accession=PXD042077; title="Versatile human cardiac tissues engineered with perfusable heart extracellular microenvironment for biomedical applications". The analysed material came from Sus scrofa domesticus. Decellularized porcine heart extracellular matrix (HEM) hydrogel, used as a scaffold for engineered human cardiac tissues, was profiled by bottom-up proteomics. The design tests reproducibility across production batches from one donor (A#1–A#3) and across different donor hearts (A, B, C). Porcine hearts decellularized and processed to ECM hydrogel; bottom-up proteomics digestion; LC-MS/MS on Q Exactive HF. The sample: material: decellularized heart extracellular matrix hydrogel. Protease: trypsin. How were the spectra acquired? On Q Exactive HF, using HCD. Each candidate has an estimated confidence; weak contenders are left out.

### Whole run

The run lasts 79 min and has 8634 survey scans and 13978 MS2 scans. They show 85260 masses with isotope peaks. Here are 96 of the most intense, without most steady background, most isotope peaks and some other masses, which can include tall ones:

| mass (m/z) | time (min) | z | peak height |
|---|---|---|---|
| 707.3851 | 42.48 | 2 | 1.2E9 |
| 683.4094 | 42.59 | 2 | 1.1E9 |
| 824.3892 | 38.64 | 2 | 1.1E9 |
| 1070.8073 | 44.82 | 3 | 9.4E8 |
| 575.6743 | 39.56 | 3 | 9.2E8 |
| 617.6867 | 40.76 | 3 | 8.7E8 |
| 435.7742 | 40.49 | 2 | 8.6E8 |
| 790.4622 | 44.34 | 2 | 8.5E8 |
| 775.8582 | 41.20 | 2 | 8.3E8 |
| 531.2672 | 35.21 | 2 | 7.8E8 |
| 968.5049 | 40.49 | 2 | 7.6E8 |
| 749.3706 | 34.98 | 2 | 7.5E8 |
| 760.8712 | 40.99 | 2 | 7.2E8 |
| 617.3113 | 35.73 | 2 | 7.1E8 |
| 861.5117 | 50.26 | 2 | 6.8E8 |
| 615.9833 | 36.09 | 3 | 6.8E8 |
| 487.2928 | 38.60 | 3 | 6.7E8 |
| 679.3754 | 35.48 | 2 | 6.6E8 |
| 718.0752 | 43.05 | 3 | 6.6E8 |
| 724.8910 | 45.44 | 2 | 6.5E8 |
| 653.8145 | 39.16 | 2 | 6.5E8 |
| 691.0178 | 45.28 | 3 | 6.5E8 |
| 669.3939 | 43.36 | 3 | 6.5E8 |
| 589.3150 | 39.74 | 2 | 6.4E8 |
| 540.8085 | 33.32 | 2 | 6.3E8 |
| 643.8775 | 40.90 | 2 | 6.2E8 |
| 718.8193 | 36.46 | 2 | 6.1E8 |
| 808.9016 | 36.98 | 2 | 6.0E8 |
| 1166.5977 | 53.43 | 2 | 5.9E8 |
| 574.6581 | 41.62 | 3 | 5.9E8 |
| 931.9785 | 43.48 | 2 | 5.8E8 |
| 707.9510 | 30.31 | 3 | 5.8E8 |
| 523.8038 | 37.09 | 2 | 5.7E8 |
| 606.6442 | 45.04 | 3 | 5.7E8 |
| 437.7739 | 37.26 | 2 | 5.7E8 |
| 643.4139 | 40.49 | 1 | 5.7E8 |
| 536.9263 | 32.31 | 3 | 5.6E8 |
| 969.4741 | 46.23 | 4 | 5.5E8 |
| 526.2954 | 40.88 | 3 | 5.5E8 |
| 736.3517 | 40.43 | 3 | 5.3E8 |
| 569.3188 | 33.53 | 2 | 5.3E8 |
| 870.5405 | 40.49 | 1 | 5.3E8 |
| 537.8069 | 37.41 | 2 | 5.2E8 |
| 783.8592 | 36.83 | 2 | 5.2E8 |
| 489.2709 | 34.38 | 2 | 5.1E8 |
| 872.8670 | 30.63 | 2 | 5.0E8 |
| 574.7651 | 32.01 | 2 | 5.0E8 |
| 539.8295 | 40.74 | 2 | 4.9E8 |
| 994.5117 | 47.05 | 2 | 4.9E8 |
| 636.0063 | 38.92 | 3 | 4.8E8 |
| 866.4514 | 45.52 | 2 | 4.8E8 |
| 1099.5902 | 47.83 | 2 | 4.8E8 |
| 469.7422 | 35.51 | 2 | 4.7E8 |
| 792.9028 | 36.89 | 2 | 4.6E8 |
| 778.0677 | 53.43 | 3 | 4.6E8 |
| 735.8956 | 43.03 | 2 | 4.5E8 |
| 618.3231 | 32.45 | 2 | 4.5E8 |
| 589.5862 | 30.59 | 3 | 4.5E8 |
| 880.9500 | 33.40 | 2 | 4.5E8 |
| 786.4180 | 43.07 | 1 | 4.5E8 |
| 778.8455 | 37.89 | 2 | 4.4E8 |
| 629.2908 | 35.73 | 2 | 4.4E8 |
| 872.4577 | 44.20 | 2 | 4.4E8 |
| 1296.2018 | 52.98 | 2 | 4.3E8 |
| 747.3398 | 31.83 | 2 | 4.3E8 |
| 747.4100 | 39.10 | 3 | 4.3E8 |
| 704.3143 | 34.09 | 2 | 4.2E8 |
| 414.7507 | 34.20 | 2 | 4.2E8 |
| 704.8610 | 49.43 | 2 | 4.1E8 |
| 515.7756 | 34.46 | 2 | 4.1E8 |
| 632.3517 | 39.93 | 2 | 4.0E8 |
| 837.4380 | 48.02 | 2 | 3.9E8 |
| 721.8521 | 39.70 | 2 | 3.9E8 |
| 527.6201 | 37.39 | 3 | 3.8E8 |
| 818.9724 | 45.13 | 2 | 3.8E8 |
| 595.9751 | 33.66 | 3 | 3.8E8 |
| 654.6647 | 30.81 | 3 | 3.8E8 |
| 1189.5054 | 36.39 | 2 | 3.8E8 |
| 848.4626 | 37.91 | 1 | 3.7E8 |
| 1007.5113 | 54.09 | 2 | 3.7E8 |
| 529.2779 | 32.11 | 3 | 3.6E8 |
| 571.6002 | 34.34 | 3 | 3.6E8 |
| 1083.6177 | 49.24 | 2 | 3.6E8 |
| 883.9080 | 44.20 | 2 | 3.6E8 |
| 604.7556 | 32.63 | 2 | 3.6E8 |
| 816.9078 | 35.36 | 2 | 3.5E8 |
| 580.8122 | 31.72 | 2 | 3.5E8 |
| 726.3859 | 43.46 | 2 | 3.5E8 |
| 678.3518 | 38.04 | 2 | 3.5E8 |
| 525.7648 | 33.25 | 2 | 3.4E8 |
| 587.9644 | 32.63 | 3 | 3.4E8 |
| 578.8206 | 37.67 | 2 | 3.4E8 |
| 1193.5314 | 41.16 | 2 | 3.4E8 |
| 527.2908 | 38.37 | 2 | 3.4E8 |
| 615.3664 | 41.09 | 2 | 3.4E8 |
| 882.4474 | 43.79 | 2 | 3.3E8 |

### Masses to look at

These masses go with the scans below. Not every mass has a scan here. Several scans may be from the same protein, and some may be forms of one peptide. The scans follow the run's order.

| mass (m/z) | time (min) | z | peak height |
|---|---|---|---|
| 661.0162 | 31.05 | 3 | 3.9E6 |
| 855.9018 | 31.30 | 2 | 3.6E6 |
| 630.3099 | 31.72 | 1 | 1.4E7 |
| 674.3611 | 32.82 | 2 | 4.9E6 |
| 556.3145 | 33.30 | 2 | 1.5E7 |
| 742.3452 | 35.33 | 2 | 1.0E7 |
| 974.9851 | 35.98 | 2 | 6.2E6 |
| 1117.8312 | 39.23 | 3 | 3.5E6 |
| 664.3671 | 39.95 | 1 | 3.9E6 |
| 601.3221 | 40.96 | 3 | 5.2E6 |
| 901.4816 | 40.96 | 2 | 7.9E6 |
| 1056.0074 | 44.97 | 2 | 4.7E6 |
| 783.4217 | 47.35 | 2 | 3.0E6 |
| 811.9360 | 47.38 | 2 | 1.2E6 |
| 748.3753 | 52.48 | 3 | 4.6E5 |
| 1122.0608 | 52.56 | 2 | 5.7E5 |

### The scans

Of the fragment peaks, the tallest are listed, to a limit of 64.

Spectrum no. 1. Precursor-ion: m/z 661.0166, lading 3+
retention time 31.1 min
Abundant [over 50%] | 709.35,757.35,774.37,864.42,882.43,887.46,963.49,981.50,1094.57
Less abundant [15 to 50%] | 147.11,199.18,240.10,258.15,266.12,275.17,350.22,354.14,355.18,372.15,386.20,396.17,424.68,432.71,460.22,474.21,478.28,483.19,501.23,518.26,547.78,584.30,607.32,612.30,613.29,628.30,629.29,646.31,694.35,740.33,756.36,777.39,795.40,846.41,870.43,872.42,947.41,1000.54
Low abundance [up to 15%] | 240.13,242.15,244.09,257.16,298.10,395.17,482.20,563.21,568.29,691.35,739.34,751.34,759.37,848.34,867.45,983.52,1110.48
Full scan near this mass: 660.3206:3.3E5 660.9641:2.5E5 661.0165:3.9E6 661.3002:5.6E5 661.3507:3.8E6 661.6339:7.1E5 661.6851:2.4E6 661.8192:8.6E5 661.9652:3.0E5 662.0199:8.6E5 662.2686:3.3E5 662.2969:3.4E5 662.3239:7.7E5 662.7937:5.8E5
Best candidate: IVHQESTSVLLQQNEQK
Estimated confidence: 99%
Source protein: Cadherin domain-containing protein (A0A8D0QMC6)
Marked peaks: 147.11 = y1+, 242.15 = internal-LQ, 244.09 = internal-NE, 257.16 = y2-H2O+, 258.15 = y2-NH3+, 266.12 = internal-HQ, 275.17 = y2+, 350.22 = b3+, 354.14 = internal-QNE-H2O, 372.15 = internal-QNE, 386.20 = y3-H2O+, 395.17 = internal-HQE, 432.71 = b8-H2O++, 478.28 = b4+, 482.20 = internal-HQES, 501.23 = y4-NH3+, 518.26 = y4+, 607.32 = b5+, 628.30 = y5-H2O+, 629.29 = y5-NH3+, 646.31 = y5+, 694.35 = b6+, 756.36 = y6-H2O+, 757.35 = y6-NH3+, 774.37 = y6+, 777.39 = b7-H2O+, 795.40 = b7+, 864.42 = b8-H2O+, 870.43 = y7-NH3+, 882.43 = b8+, 887.46 = y7+, 963.49 = b9-H2O+, 981.50 = b9+, 983.52 = y8-NH3+, 1000.54 = y8+, 1094.57 = b10+

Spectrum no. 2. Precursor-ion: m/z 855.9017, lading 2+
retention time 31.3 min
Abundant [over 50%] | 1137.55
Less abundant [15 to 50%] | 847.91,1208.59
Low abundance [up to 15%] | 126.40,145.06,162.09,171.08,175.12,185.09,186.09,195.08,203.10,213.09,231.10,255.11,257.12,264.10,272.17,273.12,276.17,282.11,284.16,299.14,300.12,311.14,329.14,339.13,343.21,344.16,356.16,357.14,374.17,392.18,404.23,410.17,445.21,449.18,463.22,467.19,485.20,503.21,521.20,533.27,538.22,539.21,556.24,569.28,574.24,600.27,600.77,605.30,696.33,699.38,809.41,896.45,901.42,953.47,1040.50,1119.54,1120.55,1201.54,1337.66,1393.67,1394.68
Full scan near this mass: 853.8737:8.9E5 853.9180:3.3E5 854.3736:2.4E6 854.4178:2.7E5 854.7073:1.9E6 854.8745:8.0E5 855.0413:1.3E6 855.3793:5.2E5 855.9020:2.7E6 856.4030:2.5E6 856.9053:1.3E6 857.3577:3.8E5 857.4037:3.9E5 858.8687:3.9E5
Best candidate: ETSGQAPSGSLYEQTR
Estimated confidence: 99%
Source protein: Cadherin domain-containing protein (A0A8D0QMC6)
Marked peaks: 145.06 = internal-SG, 175.12 = y1+, 185.09 = internal-PS, 186.09 = internal-GQ, 203.10 = a2+, 213.09 = b2-H2O+, 231.10 = b2+, 255.11 = internal-SGQ-H2O, 257.12 = internal-GQA, 273.12 = internal-SGQ, 276.17 = y2+, 300.12 = b3-H2O+, 329.14 = internal-PSGS, 344.16 = internal-SGQA, 357.14 = b4-H2O+, 374.17 = internal-TSGQ, 404.23 = y3+, 485.20 = b5-H2O+, 503.21 = b5+, 533.27 = y4+, 556.24 = b6-H2O+, 569.28 = y10++, 574.24 = b6+, 696.33 = y5+, 809.41 = y6+, 896.45 = y7+, 953.47 = y8+, 1040.50 = y9+, 1119.54 = y10-H2O+, 1120.55 = y10-H2O+ iso1, 1137.55 = y10+, 1208.59 = y11+, 1393.67 = y13+, 1394.68 = y13+ iso1

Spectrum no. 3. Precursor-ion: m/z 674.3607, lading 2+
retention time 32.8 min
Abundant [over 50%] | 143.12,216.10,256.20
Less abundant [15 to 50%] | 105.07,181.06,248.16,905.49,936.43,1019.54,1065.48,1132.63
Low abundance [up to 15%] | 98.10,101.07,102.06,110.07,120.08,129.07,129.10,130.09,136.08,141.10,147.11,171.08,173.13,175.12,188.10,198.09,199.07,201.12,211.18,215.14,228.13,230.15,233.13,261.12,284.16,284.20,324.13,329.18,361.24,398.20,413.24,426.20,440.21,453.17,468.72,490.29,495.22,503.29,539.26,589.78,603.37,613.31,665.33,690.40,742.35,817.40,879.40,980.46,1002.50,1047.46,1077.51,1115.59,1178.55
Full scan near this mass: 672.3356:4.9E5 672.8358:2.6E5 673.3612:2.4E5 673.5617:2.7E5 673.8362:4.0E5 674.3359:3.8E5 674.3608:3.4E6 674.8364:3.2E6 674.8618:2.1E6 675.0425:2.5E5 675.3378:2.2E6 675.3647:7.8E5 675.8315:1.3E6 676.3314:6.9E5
Best candidate: SQLNSQSIEITK
Estimated confidence: 99%
Source protein: General vesicular transport factor p115 (A0A480JSR1)
Marked peaks: 101.07 = imm. Q, 102.06 = imm. E, 129.10 = y1-H2O+, 130.09 = y1-NH3+, 147.11 = y1+, 188.10 = a2+, 198.09 = b2-H2O+, 199.07 = b2-NH3+, 216.10 = b2+, 230.15 = y2-H2O+, 248.16 = y2+, 329.18 = b3+, 361.24 = y3+, 426.20 = b4-NH3+, 490.29 = y4+, 603.37 = y5+, 690.40 = y6+, 905.49 = y8+, 1019.54 = y9+, 1115.59 = y10-NH3+, 1132.63 = y10+

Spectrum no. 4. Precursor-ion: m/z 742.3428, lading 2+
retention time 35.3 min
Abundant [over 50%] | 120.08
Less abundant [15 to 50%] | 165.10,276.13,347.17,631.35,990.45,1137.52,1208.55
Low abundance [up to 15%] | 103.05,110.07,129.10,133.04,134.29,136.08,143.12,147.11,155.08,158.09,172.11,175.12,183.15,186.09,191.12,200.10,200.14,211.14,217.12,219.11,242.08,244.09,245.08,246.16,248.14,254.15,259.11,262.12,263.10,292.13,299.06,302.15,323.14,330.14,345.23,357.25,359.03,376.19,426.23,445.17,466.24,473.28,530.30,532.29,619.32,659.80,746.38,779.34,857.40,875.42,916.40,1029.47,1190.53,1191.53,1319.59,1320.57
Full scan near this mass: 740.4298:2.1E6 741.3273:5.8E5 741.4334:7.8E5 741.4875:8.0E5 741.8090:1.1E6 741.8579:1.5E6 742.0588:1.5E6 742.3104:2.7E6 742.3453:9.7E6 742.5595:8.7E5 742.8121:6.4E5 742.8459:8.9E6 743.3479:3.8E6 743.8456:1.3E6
Best candidate: FQAFDEDTGQVAR
Estimated confidence: 99%
Source protein: Cadherin domain-containing protein (A0A8D0QMC6)
Marked peaks: 120.08 = imm. F, 158.09 = y1-NH3+, 172.11 = internal-QA-CO, 175.12 = y1+, 191.12 = internal-AF-CO, 200.10 = internal-QA, 219.11 = internal-AF, 245.08 = internal-DE, 246.16 = y2+, 248.14 = a2+, 259.11 = b2-NH3+, 263.10 = internal-FD, 276.13 = b2+, 330.14 = b3-NH3+, 345.23 = y3+, 347.17 = b3+, 473.28 = y4+, 530.30 = y5+, 631.35 = y6+, 659.80 = y12-H2O++, 746.38 = y7+, 875.42 = y8+, 990.45 = y9+, 1137.52 = y10+, 1191.53 = y11-NH3+, 1208.55 = y11+, 1319.59 = y12-NH3+
Another precursor seems to contribute: SGFFNLQEDNHKGC(cam)DEC(cam)FC(cam)SGVSNR/4 at m/z 741.81, with 292.13 = b3+, 376.19 = y3+, 532.29 = y5+, 619.32 = y6+, 779.34 = y7+

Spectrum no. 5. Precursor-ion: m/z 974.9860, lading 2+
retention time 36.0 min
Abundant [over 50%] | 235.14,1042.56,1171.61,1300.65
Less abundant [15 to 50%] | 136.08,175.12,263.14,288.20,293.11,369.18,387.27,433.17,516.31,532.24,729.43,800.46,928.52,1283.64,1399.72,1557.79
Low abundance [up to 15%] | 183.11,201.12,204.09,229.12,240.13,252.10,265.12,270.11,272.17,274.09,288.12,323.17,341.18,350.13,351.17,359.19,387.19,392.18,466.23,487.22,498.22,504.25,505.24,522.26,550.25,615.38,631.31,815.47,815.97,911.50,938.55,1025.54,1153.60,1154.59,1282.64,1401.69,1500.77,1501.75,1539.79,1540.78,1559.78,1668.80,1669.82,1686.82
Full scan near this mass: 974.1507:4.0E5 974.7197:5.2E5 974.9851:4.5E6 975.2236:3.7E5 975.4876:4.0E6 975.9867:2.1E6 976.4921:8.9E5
Best candidate: VYEGTVEENQANVEVLR
Estimated confidence: 99%
Source protein: Cadherin domain-containing protein (A0A8D0QMC6)
Marked peaks: 136.08 = imm. Y, 175.12 = y1+, 183.11 = internal-TV-H2O, 201.12 = internal-TV, 229.12 = internal-VE, 235.14 = a2+, 263.14 = b2+, 265.12 = internal-YE-CO, 270.11 = internal-EGT-H2O, 288.12 = internal-EGT, 288.20 = y2+, 293.11 = internal-YE, 350.13 = internal-YEG, 387.19 = internal-EGTV, 387.27 = y3+, 392.18 = b3+, 516.31 = y4+, 522.26 = a5+, 532.24 = b5-H2O+, 550.25 = b5+, 615.38 = y5+, 631.31 = b6-H2O+, 729.43 = y6+, 800.46 = y7+, 911.50 = y8-NH3+, 928.52 = y8+, 1025.54 = y9-NH3+, 1042.56 = y9+, 1153.60 = y10-H2O+, 1154.59 = y10-NH3+, 1171.61 = y10+, 1282.64 = y11-H2O+, 1283.64 = y11-H2O+ iso1, 1300.65 = y11+, 1399.72 = y12+, 1500.77 = y13+, 1539.79 = y14-H2O+, 1557.79 = y14+, 1669.82 = y15-NH3+, 1686.82 = y15+

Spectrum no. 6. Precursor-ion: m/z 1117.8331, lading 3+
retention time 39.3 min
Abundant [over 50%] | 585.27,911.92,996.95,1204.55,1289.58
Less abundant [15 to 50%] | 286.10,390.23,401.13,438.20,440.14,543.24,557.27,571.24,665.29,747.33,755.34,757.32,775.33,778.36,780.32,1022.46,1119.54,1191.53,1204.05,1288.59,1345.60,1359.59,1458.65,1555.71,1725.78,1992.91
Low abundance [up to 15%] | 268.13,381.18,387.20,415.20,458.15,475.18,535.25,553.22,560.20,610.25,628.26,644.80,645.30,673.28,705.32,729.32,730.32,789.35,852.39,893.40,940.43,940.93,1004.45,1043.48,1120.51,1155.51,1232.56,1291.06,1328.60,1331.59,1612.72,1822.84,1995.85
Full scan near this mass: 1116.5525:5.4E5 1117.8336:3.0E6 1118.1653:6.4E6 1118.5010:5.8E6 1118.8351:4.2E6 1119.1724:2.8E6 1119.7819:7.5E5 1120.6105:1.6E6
Best candidate: no confident match

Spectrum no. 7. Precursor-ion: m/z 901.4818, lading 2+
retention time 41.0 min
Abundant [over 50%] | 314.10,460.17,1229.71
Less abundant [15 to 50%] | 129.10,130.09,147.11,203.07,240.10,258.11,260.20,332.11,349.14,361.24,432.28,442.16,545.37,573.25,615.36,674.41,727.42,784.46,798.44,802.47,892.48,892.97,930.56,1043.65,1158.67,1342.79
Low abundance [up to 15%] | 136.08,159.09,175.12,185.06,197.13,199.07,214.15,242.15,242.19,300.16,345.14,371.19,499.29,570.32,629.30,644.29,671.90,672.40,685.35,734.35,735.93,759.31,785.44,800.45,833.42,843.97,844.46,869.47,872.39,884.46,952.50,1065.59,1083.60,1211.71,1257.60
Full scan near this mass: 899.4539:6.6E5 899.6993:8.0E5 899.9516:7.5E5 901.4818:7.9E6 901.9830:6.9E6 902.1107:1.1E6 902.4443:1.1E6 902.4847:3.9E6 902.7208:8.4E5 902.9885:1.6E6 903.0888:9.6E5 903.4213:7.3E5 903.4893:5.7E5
Best candidate: DSEQIADLKQELATLK
Estimated confidence: 99%
Source protein: General vesicular transport factor p115 (A0A480JSR1)
Marked peaks: 129.10 = y1-H2O+, 130.09 = y1-NH3+, 147.11 = y1+, 185.06 = b2-H2O+, 203.07 = b2+, 214.15 = internal-QI-CO, 240.10 = internal-EQ-H2O, 242.15 = internal-QI, 242.19 = y2-H2O+, 258.11 = internal-EQ, 260.20 = y2+, 300.16 = internal-IAD, 314.10 = b3-H2O+, 332.11 = b3+, 345.14 = internal-SEQ, 361.24 = y3+, 371.19 = internal-EQI, 432.28 = y4+, 442.16 = b4-H2O+, 460.17 = b4+, 499.29 = internal-LKQE, 545.37 = y5+, 573.25 = b5+, 615.36 = y11++, 629.30 = b11++, 644.29 = b6+, 671.90 = y12++, 672.40 = y12++ iso1, 674.41 = y6+, 727.42 = y13-NH3++, 735.93 = y13++, 759.31 = b7+, 784.46 = y7-H2O+, 785.44 = y7-NH3+, 800.45 = y14++, 802.47 = y7+, 843.97 = y15++, 872.39 = b8+, 892.48 = p-H2O++, 892.97 = p-NH3++, 930.56 = y8+, 1043.65 = y9+, 1158.67 = y10+, 1211.71 = y11-H2O+, 1229.71 = y11+, 1257.60 = b11+, 1342.79 = y12+

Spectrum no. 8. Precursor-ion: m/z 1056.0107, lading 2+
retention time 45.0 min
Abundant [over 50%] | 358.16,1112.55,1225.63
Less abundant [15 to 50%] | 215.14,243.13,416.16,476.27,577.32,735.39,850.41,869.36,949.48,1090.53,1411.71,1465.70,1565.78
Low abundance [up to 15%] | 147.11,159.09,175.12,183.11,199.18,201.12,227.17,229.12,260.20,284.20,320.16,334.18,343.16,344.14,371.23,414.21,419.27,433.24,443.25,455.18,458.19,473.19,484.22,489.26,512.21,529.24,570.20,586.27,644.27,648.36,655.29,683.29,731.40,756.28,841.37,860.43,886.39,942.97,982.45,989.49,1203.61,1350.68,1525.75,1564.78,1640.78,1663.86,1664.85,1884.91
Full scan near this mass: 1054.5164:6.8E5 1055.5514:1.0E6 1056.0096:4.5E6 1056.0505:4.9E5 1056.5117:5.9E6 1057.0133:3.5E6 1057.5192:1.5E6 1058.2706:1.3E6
Best candidate: LEDIDNWIYVDSATSEIK
Estimated confidence: 99%
Source protein: Cadherin domain-containing protein (A0A8D0QMC6)
Marked peaks: 147.11 = y1+, 159.09 = imm. W, 201.12 = internal-DI-CO, 215.14 = a2+, 229.12 = internal-DI, 243.13 = b2+, 260.20 = y2+, 343.16 = internal-IDN, 344.14 = internal-DID, 358.16 = b3+, 371.23 = y3-H2O+, 414.21 = internal-NWI, 416.16 = internal-DNW, 458.19 = internal-DIDN, 473.19 = internal-EDID, 476.27 = y4+, 529.24 = internal-IDNW, 577.32 = y5+, 586.27 = b5+, 648.36 = y6+, 683.29 = b6-NH3+, 735.39 = y7+, 850.41 = y8+, 869.36 = b7-NH3+, 886.39 = b7+, 949.48 = y9+, 982.45 = b8-NH3+, 1112.55 = y10+, 1225.63 = y11+, 1411.71 = y12+, 1525.75 = y13+, 1640.78 = y14+
Another precursor seems to contribute: IIGYVVDFLTEENKWQR/2 at m/z 1055.55, with 175.12 = y1+, 227.17 = b2+, 284.20 = b3+, 489.26 = y3+, 1090.53 = y8+, 1203.61 = y9+, 1350.68 = y10+, 1465.70 = y11+, 1564.78 = y12+

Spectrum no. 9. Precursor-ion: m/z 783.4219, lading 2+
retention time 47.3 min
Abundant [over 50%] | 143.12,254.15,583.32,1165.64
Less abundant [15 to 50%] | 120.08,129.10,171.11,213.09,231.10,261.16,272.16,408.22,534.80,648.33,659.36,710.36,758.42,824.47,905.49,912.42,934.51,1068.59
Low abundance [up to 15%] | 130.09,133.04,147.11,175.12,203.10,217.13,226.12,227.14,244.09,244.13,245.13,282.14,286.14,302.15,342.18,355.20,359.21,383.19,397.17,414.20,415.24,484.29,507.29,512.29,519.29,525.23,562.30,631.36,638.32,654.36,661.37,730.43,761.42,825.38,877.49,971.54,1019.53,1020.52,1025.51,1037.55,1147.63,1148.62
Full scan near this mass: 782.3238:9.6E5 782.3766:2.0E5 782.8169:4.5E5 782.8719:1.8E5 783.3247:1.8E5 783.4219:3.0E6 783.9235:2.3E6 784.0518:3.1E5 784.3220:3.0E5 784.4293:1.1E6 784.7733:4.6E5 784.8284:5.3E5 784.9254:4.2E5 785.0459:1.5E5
Best candidate: GITEPPFGLFVFNK
Estimated confidence: 99%
Source protein: Cadherin domain-containing protein (A0A8D0QMC6)
Marked peaks: 120.08 = imm. F, 129.10 = y1-H2O+, 130.09 = y1-NH3+, 143.12 = a2+, 147.11 = y1+, 171.11 = b2+, 203.10 = internal-TE-CO, 213.09 = internal-TE-H2O, 217.13 = internal-PF-CO, 231.10 = internal-TE, 244.13 = y2-NH3+, 245.13 = internal-PF, 254.15 = b3-H2O+, 261.16 = y2+, 272.16 = b3+, 302.15 = internal-PFG, 342.18 = internal-PPF, 383.19 = b4-H2O+, 408.22 = y3+, 415.24 = internal-PFGL, 507.29 = y4+, 512.29 = internal-PPFGL, 534.80 = y9++, 562.30 = internal-PFGLF, 583.32 = y10++, 654.36 = y5+, 659.36 = internal-PPFGLF, 661.37 = internal-PFGLFV, 824.47 = y7+, 971.54 = y8+, 1068.59 = y9+, 1148.62 = y10-NH3+, 1165.64 = y10+

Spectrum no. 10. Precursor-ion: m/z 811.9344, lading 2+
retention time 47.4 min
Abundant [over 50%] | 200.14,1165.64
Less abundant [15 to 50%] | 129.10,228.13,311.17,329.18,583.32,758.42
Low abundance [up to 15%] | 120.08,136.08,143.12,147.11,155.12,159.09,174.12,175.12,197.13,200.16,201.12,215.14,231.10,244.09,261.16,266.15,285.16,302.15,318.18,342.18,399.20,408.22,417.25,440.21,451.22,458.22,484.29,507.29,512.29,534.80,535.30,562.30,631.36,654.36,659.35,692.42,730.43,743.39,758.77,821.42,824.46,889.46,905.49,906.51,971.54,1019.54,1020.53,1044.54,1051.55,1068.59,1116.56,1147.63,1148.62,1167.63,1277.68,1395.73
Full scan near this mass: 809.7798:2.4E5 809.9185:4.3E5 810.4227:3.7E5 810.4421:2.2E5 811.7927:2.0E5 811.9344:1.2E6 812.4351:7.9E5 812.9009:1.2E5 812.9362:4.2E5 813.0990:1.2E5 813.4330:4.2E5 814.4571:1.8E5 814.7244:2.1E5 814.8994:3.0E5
Compared with scan 9, this peptide measures about 57.02 Da heavier. Recurring here: that scan's y4+, y5+, y7+, y8+, y9+, y9++, y10+ and y10++. Moved by the same mass: that scan's b2+ to 228.13, b3+ to 329.18.
Best candidate: (cam)-GITEPPFGLFVFNK
Estimated confidence: 65%
Source protein: Cadherin domain-containing protein (A0A8D0QMC6), if the peptide is right
Marked peaks: 120.08 = imm. F, 129.10 = y1-H2O+, 147.11 = y1+, 197.13 = internal-IT-H2O, 200.14 = a2+, 215.14 = internal-IT, 228.13 = b2+, 231.10 = internal-TE, 261.16 = y2+, 302.15 = internal-PFG, 311.17 = b3-H2O+, 318.18 = internal-FGL, 329.18 = b3+, 342.18 = internal-PPF, 399.20 = internal-PPFG, 408.22 = y3+, 417.25 = internal-GLFV, 440.21 = b4-H2O+, 458.22 = b4+, 507.29 = y4+, 512.29 = internal-PPFGL, 534.80 = y9++, 535.30 = y9++ iso1, 562.30 = internal-PFGLF, 583.32 = y10++, 654.36 = y5+, 659.35 = internal-PPFGLF, 824.46 = y7+, 971.54 = y8+, 1068.59 = y9+, 1148.62 = y10-NH3+, 1165.64 = y10+, 1395.73 = y12+

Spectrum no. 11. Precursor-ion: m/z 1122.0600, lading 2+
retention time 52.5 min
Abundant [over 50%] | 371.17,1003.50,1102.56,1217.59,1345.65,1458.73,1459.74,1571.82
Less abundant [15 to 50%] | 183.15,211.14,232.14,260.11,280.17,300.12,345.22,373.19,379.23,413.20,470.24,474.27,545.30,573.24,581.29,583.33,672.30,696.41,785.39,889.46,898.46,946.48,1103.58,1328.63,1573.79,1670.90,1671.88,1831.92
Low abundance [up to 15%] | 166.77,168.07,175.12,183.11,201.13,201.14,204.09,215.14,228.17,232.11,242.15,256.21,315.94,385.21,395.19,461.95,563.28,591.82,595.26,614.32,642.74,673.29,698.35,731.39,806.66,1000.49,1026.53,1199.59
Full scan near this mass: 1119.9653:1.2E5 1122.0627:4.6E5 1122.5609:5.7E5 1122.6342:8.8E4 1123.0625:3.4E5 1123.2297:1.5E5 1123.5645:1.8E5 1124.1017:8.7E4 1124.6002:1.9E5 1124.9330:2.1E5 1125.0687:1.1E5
Best candidate: SDPLC(cam)VLLQDVGGGTWAELGR
Estimated confidence: 99%
Source protein: Copine-1 (CPNE1, A0A8D1B0L8)
Marked peaks: 175.12 = y1+, 183.15 = internal-PL-CO, 211.14 = internal-PL, 232.11 = internal-C(cam)V-CO, 232.14 = y2+, 242.15 = internal-LQ, 260.11 = internal-C(cam)V, 300.12 = b3+, 345.22 = y3+, 371.17 = internal-PLC(cam), 373.19 = internal-LC(cam)V, 385.21 = a4+, 395.19 = b4-H2O+, 413.20 = b4+, 470.24 = internal-PLC(cam)V, 474.27 = y4+, 545.30 = y5+, 573.24 = b5+, 583.33 = internal-PLC(cam)VL, 672.30 = b6+, 731.39 = y6+, 785.39 = b7+, 889.46 = y8+, 898.46 = b8+, 946.48 = y9+, 1003.50 = y10+, 1026.53 = b9+, 1102.56 = y11+, 1199.59 = y12-H2O+, 1217.59 = y12+, 1328.63 = y13-NH3+, 1345.65 = y13+, 1458.73 = y14+, 1459.74 = y14+ iso1, 1571.82 = y15+, 1670.90 = y16+

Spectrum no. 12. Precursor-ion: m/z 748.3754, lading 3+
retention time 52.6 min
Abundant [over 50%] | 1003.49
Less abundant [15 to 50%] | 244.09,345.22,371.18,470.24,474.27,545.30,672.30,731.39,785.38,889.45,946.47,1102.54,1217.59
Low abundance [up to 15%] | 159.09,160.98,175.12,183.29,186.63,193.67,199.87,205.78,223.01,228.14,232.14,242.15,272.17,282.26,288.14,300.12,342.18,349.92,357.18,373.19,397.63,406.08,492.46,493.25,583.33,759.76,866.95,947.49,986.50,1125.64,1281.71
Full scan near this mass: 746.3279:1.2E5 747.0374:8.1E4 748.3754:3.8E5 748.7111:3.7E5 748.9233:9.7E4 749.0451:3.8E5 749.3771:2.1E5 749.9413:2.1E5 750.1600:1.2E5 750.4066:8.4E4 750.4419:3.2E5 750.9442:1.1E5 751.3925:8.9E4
The same neutral mass as scan 11, at another charge and at about the same time. Shared peaks include that scan's y3+, y4+, y5+, y6+, y8+, y9+, y10+ and y12+.
Best candidate: SDPLC(cam)VLLQDVGGGTWAELGR
Estimated confidence: 99%
Source protein: Copine-1 (CPNE1, A0A8D1B0L8)
Marked peaks: 159.09 = imm. W, 175.12 = y1+, 232.14 = y2+, 242.15 = internal-LQ, 244.09 = internal-QD, 288.14 = internal-TW, 300.12 = b3+, 345.22 = y3+, 357.18 = internal-LQD, 371.18 = internal-PLC(cam), 373.19 = internal-LC(cam)V, 470.24 = internal-PLC(cam)V, 474.27 = y4+, 493.25 = y10-H2O++, 545.30 = y5+, 583.33 = internal-PLC(cam)VL, 672.30 = b6+, 731.39 = y6+, 785.38 = b7+, 889.45 = y8+, 946.47 = y9+, 1003.49 = y10+, 1217.59 = y12+

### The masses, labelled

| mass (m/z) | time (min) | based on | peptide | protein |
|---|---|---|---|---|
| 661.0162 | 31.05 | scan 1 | IVHQESTSVLLQQNEQK | Cadherin domain-containing protein (A0A8D0QMC6) |
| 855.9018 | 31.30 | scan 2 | ETSGQAPSGSLYEQTR | Cadherin domain-containing protein (A0A8D0QMC6) |
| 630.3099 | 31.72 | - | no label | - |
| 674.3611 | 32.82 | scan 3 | SQLNSQSIEITK | General vesicular transport factor p115 (A0A480JSR1) |
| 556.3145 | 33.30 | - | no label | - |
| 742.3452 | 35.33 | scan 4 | FQAFDEDTGQVAR | Cadherin domain-containing protein (A0A8D0QMC6) |
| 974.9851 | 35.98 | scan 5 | VYEGTVEENQANVEVLR | Cadherin domain-containing protein (A0A8D0QMC6) |
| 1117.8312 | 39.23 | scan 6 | no label | - |
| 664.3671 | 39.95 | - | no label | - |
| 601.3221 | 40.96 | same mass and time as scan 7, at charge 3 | DSEQIADLKQELATLK | General vesicular transport factor p115 (A0A480JSR1) |
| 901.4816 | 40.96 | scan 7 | DSEQIADLKQELATLK | General vesicular transport factor p115 (A0A480JSR1) |
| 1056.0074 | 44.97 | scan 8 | LEDIDNWIYVDSATSEIK | Cadherin domain-containing protein (A0A8D0QMC6) |
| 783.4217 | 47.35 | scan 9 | GITEPPFGLFVFNK | Cadherin domain-containing protein (A0A8D0QMC6) |
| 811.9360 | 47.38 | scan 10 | (cam)-GITEPPFGLFVFNK (uncertain) | Cadherin domain-containing protein (A0A8D0QMC6), if the peptide is right |
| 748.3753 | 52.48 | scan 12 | SDPLC(cam)VLLQDVGGGTWAELGR | CPNE1 |
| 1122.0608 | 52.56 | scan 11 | SDPLC(cam)VLLQDVGGGTWAELGR | CPNE1 |

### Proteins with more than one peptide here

- Scans 1, 2, 4, 5, 8 and 9: 6 peptides of Cadherin domain-containing protein (A0A8D0QMC6). These scans cover residues 99-112, 282-298, 419-431, 437-454, 552-568 and 869-884 of its 1127 residues. Scan 10 may belong here too.
- Scans 3 and 7: 2 peptides of General vesicular transport factor p115 (A0A480JSR1). These scans cover residues 795-822 of its 974 residues.